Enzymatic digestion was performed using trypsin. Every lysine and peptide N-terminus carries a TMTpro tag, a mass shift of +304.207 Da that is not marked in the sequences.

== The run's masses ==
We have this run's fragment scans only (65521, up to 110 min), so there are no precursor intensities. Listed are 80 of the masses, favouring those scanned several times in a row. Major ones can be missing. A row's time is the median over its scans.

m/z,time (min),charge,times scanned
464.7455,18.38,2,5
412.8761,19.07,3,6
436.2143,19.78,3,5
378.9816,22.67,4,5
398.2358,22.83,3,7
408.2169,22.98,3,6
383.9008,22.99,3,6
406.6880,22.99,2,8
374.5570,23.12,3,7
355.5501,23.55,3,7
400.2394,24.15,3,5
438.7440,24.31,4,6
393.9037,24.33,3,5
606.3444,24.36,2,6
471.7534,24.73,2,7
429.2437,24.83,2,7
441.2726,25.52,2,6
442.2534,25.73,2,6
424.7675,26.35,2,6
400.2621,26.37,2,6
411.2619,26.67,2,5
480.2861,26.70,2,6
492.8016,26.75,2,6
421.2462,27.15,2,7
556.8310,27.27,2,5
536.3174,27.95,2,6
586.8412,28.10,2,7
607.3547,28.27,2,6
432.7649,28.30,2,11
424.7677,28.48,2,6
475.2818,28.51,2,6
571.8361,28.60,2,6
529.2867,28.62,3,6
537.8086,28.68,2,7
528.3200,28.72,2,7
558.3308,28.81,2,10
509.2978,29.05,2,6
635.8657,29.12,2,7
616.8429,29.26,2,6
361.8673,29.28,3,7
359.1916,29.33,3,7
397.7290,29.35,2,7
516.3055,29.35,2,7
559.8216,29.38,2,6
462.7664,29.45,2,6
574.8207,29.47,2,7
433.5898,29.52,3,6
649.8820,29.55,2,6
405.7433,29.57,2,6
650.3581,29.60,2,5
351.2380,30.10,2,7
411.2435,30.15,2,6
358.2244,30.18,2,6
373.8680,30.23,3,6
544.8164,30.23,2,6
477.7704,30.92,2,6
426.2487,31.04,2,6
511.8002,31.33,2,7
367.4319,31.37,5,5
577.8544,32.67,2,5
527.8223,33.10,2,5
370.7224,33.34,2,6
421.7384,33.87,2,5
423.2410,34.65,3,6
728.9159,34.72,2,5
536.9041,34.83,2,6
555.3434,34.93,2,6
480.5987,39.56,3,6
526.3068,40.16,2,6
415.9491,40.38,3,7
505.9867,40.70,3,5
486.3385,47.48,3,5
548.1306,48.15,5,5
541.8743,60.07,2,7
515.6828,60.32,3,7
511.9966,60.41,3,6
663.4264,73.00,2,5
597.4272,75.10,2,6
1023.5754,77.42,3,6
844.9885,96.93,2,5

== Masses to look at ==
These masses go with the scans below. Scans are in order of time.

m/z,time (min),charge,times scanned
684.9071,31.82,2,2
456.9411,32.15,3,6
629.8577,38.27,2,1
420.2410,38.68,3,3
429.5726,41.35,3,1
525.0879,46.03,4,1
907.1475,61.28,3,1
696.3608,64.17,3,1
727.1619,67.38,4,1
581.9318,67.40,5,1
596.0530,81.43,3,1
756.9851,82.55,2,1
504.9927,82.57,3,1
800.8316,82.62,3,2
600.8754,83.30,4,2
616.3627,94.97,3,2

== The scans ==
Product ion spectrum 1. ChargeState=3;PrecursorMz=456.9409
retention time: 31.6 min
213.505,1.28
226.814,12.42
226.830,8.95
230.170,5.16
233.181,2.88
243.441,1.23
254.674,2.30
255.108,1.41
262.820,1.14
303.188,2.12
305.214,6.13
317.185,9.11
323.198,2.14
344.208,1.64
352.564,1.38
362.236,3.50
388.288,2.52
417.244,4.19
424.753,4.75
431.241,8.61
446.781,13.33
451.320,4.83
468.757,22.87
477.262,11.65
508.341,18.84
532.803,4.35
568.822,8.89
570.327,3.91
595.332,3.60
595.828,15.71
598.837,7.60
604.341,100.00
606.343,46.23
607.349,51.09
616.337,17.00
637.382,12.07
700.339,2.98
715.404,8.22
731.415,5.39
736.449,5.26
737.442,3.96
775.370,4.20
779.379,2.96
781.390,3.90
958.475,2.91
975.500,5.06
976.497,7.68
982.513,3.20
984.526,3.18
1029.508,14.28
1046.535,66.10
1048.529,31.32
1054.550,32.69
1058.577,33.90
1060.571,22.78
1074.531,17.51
Match: GDRVEGK
Confidence: high
Annotated peaks:
m/z 451.320: y(1)
m/z 508.341: y(2)
m/z 254.674: y(2)++
m/z 637.382: y(3)
m/z 736.449: y(4)
m/z 446.781: y(5)++
m/z 362.236: b(1)
m/z 477.262: b(2)
m/z 317.185: b(3)++
m/z 431.241: b(5)++
m/z 616.337: b(3)-NH3
m/z 715.404: b(4)-NH3
m/z 305.214: whole tag

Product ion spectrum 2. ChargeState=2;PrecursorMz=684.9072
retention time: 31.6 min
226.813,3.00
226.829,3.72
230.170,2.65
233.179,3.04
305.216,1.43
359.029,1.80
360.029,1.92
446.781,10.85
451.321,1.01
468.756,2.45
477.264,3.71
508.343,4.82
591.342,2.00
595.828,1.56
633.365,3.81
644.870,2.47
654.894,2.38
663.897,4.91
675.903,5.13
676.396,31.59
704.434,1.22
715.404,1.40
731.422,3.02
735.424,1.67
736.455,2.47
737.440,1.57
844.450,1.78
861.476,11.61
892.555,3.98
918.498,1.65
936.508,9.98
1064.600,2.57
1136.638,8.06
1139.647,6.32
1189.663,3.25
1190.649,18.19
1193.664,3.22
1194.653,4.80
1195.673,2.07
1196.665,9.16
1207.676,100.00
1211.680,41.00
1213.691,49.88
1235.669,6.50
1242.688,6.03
Same neutral mass as scan 1, in a different charge state and at about the same time. Recurring here: scan 1's b(2), y(1), y(2), y(4) and y(5)++.
Match: GDRVEGK
Confidence: fairly high
Annotated peaks:
m/z 451.321: y(1)
m/z 508.343: y(2)
m/z 736.455: y(4)
m/z 892.555: y(5)
m/z 446.781: y(5)++
m/z 477.264: b(2)
m/z 633.365: b(3)
m/z 861.476: b(5)
m/z 918.498: b(6)
m/z 715.404: b(4)-NH3
m/z 844.450: b(5)-NH3
m/z 675.903: p-H2O++
m/z 676.396: p-NH3++
m/z 305.216: whole tag

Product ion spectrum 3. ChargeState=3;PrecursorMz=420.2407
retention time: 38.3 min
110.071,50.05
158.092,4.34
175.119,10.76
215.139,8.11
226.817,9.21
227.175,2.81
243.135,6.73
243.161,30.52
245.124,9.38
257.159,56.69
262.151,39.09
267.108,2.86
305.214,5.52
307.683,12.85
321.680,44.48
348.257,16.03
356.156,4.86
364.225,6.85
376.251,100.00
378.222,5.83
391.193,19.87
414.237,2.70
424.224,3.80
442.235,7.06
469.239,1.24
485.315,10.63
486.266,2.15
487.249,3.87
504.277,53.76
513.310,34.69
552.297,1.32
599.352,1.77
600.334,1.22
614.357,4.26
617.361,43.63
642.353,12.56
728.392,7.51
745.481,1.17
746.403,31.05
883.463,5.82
Match: AHEILESR
Confidence: high
Annotated peaks:
m/z 175.119: y(1)
m/z 262.151: y(2)
m/z 391.193: y(3)
m/z 504.277: y(4)
m/z 617.361: y(5)
m/z 746.403: y(6)
m/z 883.463: y(7)
m/z 442.235: y(7)++
m/z 376.251: b(1)
m/z 513.310: b(2)
m/z 257.159: b(2)++
m/z 642.353: b(3)
m/z 321.680: b(3)++
m/z 378.222: b(4)++
m/z 158.092: y(1)-NH3
m/z 245.124: y(2)-NH3
m/z 486.266: y(4)-H2O
m/z 487.249: y(4)-NH3
m/z 599.352: y(5)-H2O
m/z 600.334: y(5)-NH3
m/z 728.392: y(6)-H2O
m/z 348.257: a(1)
m/z 485.315: a(2)
m/z 614.357: a(3)
m/z 414.237: p-H2O+++
m/z 215.139: internal EI-CO
m/z 227.175: internal IL
m/z 243.135: internal EI
m/z 267.108: internal HE
m/z 110.071: imm(H)
m/z 305.214: whole tag

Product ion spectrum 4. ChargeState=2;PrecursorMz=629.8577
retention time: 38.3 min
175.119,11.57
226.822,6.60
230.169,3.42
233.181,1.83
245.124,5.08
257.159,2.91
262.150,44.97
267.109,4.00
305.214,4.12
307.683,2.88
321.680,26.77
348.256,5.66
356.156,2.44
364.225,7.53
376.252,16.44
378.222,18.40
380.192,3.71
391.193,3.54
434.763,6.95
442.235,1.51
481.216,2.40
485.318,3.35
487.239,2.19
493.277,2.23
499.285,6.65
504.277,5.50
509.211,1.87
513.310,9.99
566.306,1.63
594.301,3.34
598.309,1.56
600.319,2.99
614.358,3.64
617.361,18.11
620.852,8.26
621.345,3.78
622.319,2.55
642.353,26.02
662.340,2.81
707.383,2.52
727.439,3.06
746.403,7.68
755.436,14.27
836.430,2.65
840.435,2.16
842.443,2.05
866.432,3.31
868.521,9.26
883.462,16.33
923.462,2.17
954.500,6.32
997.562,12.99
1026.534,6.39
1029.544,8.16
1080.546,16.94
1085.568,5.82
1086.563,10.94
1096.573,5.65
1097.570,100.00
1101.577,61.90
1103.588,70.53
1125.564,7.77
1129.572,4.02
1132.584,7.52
Same neutral mass as scan 3, at another charge and at about the same time. The peaks in common include that scan's y(1), y(2), y(3), y(4), y(5), y(6), y(7) and y(7)++.
Match: AHEILESR
Confidence: high
Annotated peaks:
m/z 175.119: y(1)
m/z 262.150: y(2)
m/z 391.193: y(3)
m/z 504.277: y(4)
m/z 617.361: y(5)
m/z 746.403: y(6)
m/z 883.462: y(7)
m/z 442.235: y(7)++
m/z 376.252: b(1)
m/z 513.310: b(2)
m/z 642.353: b(3)
m/z 755.436: b(4)
m/z 378.222: b(4)++
m/z 868.521: b(5)
m/z 434.763: b(5)++
m/z 997.562: b(6)
m/z 499.285: b(6)++
m/z 245.124: y(2)-NH3
m/z 866.432: y(7)-NH3
m/z 348.256: a(1)
m/z 485.318: a(2)
m/z 614.358: a(3)
m/z 727.439: a(4)
m/z 620.852: p-H2O++
m/z 621.345: p-NH3++
m/z 380.192: internal HEI
m/z 493.277: internal HEIL
m/z 305.214: whole tag

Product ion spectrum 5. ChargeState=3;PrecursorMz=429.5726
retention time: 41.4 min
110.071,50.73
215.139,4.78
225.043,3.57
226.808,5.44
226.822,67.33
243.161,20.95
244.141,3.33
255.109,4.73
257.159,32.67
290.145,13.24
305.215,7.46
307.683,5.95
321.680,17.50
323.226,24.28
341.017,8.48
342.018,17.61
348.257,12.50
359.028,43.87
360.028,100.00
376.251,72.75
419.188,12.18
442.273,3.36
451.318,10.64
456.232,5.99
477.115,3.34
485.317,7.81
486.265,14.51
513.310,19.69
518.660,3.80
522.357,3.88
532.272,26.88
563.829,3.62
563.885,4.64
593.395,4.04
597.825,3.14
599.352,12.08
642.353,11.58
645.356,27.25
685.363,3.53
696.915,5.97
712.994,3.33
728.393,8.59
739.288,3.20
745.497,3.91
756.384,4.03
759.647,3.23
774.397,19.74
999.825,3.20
Against scan 4, this peptide measures about 28.00 Da heavier. The peaks in common include that scan's b(1), b(2) and b(3). Moved by the same mass: that scan's y(2) to 290.145, y(3) to 419.188, y(4) to 532.272, y(5) to 645.356, y(6) to 774.397.
Match: AHEILES(fo)R
Confidence: fairly high
Annotated peaks:
m/z 290.145: y(2)
m/z 419.188: y(3)
m/z 532.272: y(4)
m/z 645.356: y(5)
m/z 774.397: y(6)
m/z 456.232: y(7)++
m/z 376.251: b(1)
m/z 513.310: b(2)
m/z 257.159: b(2)++
m/z 642.353: b(3)
m/z 321.680: b(3)++
m/z 756.384: y(6)-H2O
m/z 348.257: a(1)
m/z 485.317: a(2)
m/z 110.071: imm(H)
m/z 305.215: whole tag

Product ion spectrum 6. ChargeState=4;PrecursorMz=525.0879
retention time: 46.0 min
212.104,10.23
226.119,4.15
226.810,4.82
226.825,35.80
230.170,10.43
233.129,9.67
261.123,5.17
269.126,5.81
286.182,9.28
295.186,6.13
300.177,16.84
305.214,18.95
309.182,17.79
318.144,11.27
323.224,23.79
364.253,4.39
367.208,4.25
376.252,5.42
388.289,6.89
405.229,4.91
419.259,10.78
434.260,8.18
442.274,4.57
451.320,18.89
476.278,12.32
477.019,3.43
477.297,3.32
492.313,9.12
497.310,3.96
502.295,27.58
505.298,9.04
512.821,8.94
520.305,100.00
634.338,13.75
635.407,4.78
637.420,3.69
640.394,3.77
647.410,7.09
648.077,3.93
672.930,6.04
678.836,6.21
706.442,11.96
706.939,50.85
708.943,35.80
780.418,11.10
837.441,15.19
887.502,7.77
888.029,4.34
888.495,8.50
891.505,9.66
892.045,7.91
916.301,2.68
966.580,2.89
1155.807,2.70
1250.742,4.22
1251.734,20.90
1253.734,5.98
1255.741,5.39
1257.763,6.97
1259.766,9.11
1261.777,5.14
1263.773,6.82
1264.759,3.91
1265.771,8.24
Match: no reliable match

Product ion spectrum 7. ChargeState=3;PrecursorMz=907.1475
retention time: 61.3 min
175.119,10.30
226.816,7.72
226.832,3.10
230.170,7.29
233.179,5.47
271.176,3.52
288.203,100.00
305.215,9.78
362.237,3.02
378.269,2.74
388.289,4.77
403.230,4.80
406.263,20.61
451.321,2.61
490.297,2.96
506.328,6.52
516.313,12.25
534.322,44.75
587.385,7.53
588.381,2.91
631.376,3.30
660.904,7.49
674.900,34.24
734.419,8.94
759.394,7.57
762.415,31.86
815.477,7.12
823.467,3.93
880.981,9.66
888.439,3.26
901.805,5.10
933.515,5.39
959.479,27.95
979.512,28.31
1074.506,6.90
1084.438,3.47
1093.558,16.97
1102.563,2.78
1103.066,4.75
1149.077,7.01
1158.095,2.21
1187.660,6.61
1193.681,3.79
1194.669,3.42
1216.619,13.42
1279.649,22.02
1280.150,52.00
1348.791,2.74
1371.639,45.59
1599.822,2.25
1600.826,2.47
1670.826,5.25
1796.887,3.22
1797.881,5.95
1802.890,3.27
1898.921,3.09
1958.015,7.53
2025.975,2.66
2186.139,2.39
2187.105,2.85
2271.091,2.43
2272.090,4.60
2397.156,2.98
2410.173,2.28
Match: TQPMPGKPAEDAENELDIR
Confidence: high
Annotated peaks:
m/z 175.119: y(1)
m/z 288.203: y(2)
m/z 403.230: y(3)
m/z 516.313: y(4)
m/z 759.394: y(6)
m/z 888.439: y(7)
m/z 959.479: y(8)
m/z 1074.506: y(9)
m/z 1371.639: y(12)
m/z 1958.015: y(15)
m/z 979.512: y(15)++
m/z 1093.558: y(17)++
m/z 406.263: b(1)
m/z 534.322: b(2)
m/z 631.376: b(3)
m/z 762.415: b(4)
m/z 1348.791: b(7)
m/z 674.900: b(7)++
m/z 823.467: b(10)++
m/z 880.981: b(11)++
m/z 1102.563: b(15)++
m/z 1216.619: b(17)++
m/z 271.176: y(2)-NH3
m/z 1149.077: y(18)-NH3++
m/z 2187.105: b(15)-NH3
m/z 378.269: a(1)
m/z 506.328: a(2)
m/z 734.419: a(4)
m/z 587.385: internal PGK
m/z 815.477: internal PMPGK
m/z 305.215: whole tag
m/z 1103.066: b(15)++ isotope

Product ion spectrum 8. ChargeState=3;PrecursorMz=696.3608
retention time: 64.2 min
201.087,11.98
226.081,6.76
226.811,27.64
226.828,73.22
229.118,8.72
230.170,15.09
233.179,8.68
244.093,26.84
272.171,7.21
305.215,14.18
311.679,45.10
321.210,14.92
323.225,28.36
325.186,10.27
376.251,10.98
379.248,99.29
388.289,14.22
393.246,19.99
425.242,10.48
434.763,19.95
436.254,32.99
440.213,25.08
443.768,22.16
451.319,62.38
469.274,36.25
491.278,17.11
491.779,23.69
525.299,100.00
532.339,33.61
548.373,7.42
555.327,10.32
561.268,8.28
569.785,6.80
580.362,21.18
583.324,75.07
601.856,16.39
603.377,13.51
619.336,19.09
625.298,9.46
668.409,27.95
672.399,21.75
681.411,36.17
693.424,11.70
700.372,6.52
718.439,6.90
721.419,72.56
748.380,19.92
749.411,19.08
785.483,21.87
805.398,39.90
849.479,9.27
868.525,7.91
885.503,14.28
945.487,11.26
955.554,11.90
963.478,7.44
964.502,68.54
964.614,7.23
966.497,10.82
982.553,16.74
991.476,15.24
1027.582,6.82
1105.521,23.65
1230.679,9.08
Match: ADQEGWNPGFTEK
Confidence: high
Annotated peaks:
m/z 451.319: y(1)
m/z 580.362: y(2)
m/z 681.411: y(3)
m/z 885.503: y(5)
m/z 982.553: y(6)
m/z 491.779: y(6)++
m/z 376.251: b(1)
m/z 491.278: b(2)
m/z 619.336: b(3)
m/z 748.380: b(4)
m/z 805.398: b(5)
m/z 991.476: b(6)
m/z 1105.521: b(7)
m/z 963.478: a(6)
m/z 305.215: whole tag

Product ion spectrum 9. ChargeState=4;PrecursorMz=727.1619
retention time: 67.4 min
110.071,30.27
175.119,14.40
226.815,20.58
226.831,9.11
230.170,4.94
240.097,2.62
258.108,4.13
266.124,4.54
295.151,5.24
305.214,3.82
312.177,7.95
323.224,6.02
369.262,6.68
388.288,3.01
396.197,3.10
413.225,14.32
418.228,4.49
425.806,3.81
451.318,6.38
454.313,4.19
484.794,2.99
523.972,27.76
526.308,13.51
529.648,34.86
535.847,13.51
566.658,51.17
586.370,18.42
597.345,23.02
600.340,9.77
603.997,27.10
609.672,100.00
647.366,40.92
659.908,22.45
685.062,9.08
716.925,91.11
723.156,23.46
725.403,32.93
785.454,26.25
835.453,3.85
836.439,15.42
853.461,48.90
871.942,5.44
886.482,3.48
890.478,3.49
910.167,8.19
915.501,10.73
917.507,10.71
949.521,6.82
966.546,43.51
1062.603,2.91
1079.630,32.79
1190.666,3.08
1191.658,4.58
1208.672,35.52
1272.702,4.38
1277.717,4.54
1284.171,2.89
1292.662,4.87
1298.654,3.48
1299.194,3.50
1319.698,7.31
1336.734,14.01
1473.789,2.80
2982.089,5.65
Match: KLGYTFNHQELLQQALTHR
Confidence: high
Annotated peaks:
m/z 175.119: y(1)
m/z 312.177: y(2)
m/z 413.225: y(3)
m/z 526.308: y(4)
m/z 597.345: y(5)
m/z 725.403: y(6)
m/z 853.461: y(7)
m/z 966.546: y(8)
m/z 1079.630: y(9)
m/z 1208.672: y(10)
m/z 1336.734: y(11)
m/z 1473.789: y(12)
m/z 369.262: b(1)++
m/z 425.806: b(2)++
m/z 454.313: b(3)++
m/z 535.847: b(4)++
m/z 586.370: b(5)++
m/z 659.908: b(6)++
m/z 716.925: b(7)++
m/z 785.454: b(8)++
m/z 523.972: b(8)+++
m/z 566.658: b(9)+++
m/z 609.672: b(10)+++
m/z 647.366: b(11)+++
m/z 685.062: b(12)+++
m/z 1190.666: b(15)++
m/z 295.151: y(2)-NH3
m/z 396.197: y(3)-NH3
m/z 835.453: y(7)-H2O
m/z 836.439: y(7)-NH3
m/z 418.228: y(7)-H2O++
m/z 949.521: y(8)-NH3
m/z 1062.603: y(9)-NH3
m/z 1319.698: y(11)-NH3
m/z 240.097: internal QE-H2O
m/z 258.108: internal QE
m/z 266.124: internal HQ
m/z 110.071: imm(H)
m/z 305.214: whole tag

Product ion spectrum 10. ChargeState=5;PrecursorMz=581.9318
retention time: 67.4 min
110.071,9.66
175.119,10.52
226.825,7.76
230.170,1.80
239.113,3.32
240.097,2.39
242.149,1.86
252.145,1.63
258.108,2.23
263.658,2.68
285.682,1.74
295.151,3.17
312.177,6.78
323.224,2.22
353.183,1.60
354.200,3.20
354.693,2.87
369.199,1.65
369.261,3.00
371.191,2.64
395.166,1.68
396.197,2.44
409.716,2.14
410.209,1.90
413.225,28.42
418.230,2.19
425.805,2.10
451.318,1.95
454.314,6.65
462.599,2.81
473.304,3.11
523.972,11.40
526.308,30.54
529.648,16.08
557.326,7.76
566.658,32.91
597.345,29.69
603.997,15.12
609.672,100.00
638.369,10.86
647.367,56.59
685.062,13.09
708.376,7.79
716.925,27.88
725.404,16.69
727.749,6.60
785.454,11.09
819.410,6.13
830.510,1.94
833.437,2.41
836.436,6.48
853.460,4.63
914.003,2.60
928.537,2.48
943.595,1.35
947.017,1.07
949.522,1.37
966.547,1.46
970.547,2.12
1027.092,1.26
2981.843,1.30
The same neutral mass as scan 9, at another charge and at about the same time. Recurring here: that scan's y(1), y(2), y(3), y(4), y(5), y(6), y(7) and y(8).
Match: KLGYTFNHQELLQQALTHR
Confidence: high
Annotated peaks:
m/z 175.119: y(1)
m/z 312.177: y(2)
m/z 413.225: y(3)
m/z 526.308: y(4)
m/z 263.658: y(4)++
m/z 597.345: y(5)
m/z 725.404: y(6)
m/z 853.460: y(7)
m/z 966.547: y(8)
m/z 369.261: b(1)++
m/z 425.805: b(2)++
m/z 454.314: b(3)++
m/z 716.925: b(7)++
m/z 785.454: b(8)++
m/z 523.972: b(8)+++
m/z 566.658: b(9)+++
m/z 914.003: b(10)++
m/z 609.672: b(10)+++
m/z 970.547: b(11)++
m/z 647.367: b(11)+++
m/z 1027.092: b(12)++
m/z 685.062: b(12)+++
m/z 727.749: b(13)+++
m/z 295.151: y(2)-NH3
m/z 396.197: y(3)-NH3
m/z 708.376: y(6)-NH3
m/z 354.200: y(6)-H2O++
m/z 354.693: y(6)-NH3++
m/z 836.436: y(7)-NH3
m/z 418.230: y(7)-H2O++
m/z 949.522: y(8)-NH3
m/z 239.113: internal TH
m/z 240.097: internal QE-H2O
m/z 242.149: internal LQ
m/z 258.108: internal QE
m/z 353.183: internal QEL-H2O
m/z 371.191: internal QEL
m/z 395.166: internal HQE
m/z 110.071: imm(H)

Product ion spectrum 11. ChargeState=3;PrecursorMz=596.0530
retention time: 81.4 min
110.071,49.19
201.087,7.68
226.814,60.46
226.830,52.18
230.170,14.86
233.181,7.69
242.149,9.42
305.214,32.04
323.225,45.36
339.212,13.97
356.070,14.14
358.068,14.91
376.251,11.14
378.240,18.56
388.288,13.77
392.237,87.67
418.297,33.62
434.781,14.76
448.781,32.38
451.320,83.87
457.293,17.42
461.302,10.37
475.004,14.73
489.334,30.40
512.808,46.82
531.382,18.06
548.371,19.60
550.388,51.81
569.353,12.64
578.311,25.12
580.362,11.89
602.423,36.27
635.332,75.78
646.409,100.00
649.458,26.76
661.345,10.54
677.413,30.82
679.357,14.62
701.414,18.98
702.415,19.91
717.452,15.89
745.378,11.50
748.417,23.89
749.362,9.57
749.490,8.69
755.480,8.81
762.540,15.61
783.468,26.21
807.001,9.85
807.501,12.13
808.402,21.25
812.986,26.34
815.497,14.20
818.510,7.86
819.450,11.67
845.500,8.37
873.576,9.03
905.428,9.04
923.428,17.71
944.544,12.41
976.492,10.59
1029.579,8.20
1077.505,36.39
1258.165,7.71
Match: LIDHLQLVVK
Confidence: medium
Could also be: LIDHIQLVVK, very low
Annotated peaks under the best match:
m/z 451.320: y(1)
m/z 550.388: y(2)
m/z 649.458: y(3)
m/z 762.540: y(4)
m/z 418.297: b(1)
m/z 531.382: b(2)
m/z 646.409: b(3)
m/z 783.468: b(4)
m/z 392.237: b(4)++
m/z 448.781: b(5)++
m/z 512.808: b(6)++
m/z 569.353: b(7)++
m/z 873.576: y(5)-NH3
m/z 110.071: imm(H)
m/z 305.214: whole tag

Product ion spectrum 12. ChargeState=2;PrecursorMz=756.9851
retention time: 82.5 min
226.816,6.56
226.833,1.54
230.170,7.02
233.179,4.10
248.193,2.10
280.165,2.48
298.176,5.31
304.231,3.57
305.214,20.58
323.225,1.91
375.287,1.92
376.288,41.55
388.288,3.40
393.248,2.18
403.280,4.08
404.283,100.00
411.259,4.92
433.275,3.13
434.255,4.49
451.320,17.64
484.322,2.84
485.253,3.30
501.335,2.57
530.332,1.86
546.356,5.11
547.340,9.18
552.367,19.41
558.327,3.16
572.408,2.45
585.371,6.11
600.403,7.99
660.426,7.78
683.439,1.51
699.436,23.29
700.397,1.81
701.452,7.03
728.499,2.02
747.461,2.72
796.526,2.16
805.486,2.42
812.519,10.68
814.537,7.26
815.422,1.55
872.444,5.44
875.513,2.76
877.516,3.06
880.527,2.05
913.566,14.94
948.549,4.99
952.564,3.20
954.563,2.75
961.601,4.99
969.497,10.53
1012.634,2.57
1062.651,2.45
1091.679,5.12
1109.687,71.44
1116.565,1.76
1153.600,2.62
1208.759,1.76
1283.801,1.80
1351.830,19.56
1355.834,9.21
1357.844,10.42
Match: VPVTLFTK
Confidence: high
Annotated peaks:
m/z 451.320: y(1)
m/z 552.367: y(2)
m/z 699.436: y(3)
m/z 812.519: y(4)
m/z 913.566: y(5)
m/z 1012.634: y(6)
m/z 1109.687: y(7)
m/z 404.283: b(1)
m/z 501.335: b(2)
m/z 600.403: b(3)
m/z 701.452: b(4)
m/z 814.537: b(5)
m/z 961.601: b(6)
m/z 1062.651: b(7)
m/z 1091.679: y(7)-H2O
m/z 683.439: b(4)-H2O
m/z 796.526: b(5)-H2O
m/z 376.288: a(1)
m/z 572.408: a(3)
m/z 280.165: internal PVT-H2O
m/z 298.176: internal PVT
m/z 411.259: internal PVTL
m/z 558.327: internal PVTLF
m/z 305.214: whole tag
Probably co-isolated: ELLSQYDFPGDDTPIVR, 3+, precursor 757.06. Ions: y(4) 484.322, b(2) 547.340, y(5) 585.371, b(3) 660.426, y(6) 700.397, b(4) 747.461, y(7) 815.422, y(8) 872.444, b(5) 875.513, y(9) 969.497, y(10) 1116.565, b(7) 1153.600

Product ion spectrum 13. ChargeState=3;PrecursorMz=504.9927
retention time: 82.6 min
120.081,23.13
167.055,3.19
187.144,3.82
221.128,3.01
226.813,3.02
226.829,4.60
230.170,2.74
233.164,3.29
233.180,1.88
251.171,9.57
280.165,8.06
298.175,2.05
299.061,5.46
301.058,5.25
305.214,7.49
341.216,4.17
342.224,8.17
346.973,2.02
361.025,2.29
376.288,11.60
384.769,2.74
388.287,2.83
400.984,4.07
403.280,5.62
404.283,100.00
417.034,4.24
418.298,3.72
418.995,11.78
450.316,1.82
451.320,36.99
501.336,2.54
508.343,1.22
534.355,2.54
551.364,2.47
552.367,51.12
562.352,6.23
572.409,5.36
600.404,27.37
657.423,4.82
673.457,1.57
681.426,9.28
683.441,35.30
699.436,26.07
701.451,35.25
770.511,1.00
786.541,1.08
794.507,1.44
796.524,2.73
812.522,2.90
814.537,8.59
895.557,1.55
The same neutral mass as scan 12, in a different charge state and at about the same time. The peaks in common include that scan's b(2), b(3), b(4), b(5), y(1), y(2), y(3) and y(4).
Match: VPVTLFTK
Confidence: high
Annotated peaks:
m/z 451.320: y(1)
m/z 552.367: y(2)
m/z 699.436: y(3)
m/z 812.522: y(4)
m/z 404.283: b(1)
m/z 501.336: b(2)
m/z 600.404: b(3)
m/z 701.451: b(4)
m/z 814.537: b(5)
m/z 534.355: y(2)-H2O
m/z 681.426: y(3)-H2O
m/z 341.216: y(3)-H2O++
m/z 794.507: y(4)-H2O
m/z 895.557: y(5)-H2O
m/z 683.441: b(4)-H2O
m/z 796.524: b(5)-H2O
m/z 376.288: a(1)
m/z 572.409: a(3)
m/z 673.457: a(4)
m/z 786.541: a(5)
m/z 280.165: internal PVT-H2O
m/z 298.175: internal PVT
m/z 120.081: imm(F)
m/z 305.214: whole tag

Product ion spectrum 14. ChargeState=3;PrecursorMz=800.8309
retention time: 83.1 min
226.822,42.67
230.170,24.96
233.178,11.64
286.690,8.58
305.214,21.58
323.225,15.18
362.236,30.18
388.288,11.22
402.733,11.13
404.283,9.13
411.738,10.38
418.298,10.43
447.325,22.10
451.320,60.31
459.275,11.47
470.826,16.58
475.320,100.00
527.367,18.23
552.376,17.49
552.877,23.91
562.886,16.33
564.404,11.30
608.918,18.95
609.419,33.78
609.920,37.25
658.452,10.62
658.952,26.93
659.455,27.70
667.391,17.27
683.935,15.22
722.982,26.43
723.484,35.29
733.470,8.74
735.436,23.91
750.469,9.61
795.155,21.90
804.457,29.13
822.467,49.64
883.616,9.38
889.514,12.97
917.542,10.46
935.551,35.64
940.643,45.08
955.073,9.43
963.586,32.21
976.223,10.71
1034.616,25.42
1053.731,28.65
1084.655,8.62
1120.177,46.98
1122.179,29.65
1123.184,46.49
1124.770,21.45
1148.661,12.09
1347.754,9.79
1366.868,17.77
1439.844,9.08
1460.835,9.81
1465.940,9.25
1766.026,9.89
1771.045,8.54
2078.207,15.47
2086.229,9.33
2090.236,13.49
Match: GLPYSIVNQALGKK
Confidence: high
Annotated peaks:
m/z 451.320: y(1)
m/z 883.616: y(2)
m/z 940.643: y(3)
m/z 470.826: y(3)++
m/z 1053.731: y(4)
m/z 527.367: y(4)++
m/z 1124.770: y(5)
m/z 562.886: y(5)++
m/z 1366.868: y(7)
m/z 683.935: y(7)++
m/z 1465.940: y(8)
m/z 733.470: y(8)++
m/z 963.586: y(12)++
m/z 362.236: b(1)
m/z 475.320: b(2)
m/z 735.436: b(4)
m/z 822.467: b(5)
m/z 935.551: b(6)
m/z 1034.616: b(7)
m/z 1148.661: b(8)
m/z 1347.754: b(10)
m/z 1460.835: b(11)
m/z 955.073: y(12)-NH3++
m/z 804.457: b(5)-H2O
m/z 917.542: b(6)-H2O
m/z 447.325: a(2)
m/z 795.155: p-NH3+++
m/z 305.214: whole tag

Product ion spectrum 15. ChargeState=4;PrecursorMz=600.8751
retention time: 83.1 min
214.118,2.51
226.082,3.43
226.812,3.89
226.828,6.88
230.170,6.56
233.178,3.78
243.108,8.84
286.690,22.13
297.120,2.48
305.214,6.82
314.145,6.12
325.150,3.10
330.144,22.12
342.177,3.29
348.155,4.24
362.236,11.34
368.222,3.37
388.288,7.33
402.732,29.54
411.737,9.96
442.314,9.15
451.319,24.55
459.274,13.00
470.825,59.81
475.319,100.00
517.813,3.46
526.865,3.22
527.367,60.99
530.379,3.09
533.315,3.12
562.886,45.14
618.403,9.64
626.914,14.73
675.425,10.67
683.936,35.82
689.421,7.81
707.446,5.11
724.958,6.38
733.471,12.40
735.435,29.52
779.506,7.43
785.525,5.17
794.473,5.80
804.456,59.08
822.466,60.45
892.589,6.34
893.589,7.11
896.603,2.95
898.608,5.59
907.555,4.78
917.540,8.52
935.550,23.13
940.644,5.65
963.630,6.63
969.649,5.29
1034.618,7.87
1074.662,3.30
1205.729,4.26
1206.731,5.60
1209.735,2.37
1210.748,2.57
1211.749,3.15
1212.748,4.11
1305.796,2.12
The same neutral mass as scan 14, in a different charge state and at about the same time. Shared peaks include scan 14's b(7), y(1), y(3), y(3)++, y(4)++, y(5)++, y(7)++ and y(8)++.
Match: GLPYSIVNQALGKK
Confidence: high
Annotated peaks:
m/z 451.319: y(1)
m/z 442.314: y(2)++
m/z 940.644: y(3)
m/z 470.825: y(3)++
m/z 527.367: y(4)++
m/z 562.886: y(5)++
m/z 626.914: y(6)++
m/z 683.936: y(7)++
m/z 733.471: y(8)++
m/z 362.236: b(1)
m/z 475.319: b(2)
m/z 735.435: b(4)
m/z 822.466: b(5)
m/z 935.550: b(6)
m/z 1034.618: b(7)
m/z 618.403: y(6)-NH3++
m/z 675.425: y(7)-NH3++
m/z 724.958: y(8)-NH3++
m/z 804.456: b(5)-H2O
m/z 917.540: b(6)-H2O
m/z 794.473: a(5)
m/z 907.555: a(6)
m/z 214.118: internal VN
m/z 243.108: internal NQ
m/z 314.145: internal NQA
m/z 330.144: internal PYS-H2O
m/z 342.177: internal VNQ
m/z 348.155: internal PYS
m/z 305.214: whole tag

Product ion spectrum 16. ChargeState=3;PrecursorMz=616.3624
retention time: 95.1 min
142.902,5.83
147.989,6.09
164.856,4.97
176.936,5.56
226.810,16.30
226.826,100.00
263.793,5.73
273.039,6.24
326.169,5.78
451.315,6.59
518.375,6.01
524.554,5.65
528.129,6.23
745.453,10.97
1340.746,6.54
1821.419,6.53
Match: unassigned

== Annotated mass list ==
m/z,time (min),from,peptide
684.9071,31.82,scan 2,GDRVEGK
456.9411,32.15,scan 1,GDRVEGK
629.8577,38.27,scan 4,AHEILESR
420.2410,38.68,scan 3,AHEILESR
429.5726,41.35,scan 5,AHEILES(fo)R
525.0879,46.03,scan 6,not assigned
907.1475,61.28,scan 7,TQPMPGKPAEDAENELDIR
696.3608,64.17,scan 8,ADQEGWNPGFTEK
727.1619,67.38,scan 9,KLGYTFNHQELLQQALTHR
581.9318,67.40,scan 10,KLGYTFNHQELLQQALTHR
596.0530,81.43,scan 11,LIDHLQLVVK (I or L uncertain)
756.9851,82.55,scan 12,VPVTLFTK
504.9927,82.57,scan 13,VPVTLFTK
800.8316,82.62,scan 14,GLPYSIVNQALGKK
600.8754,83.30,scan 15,GLPYSIVNQALGKK
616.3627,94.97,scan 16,not assigned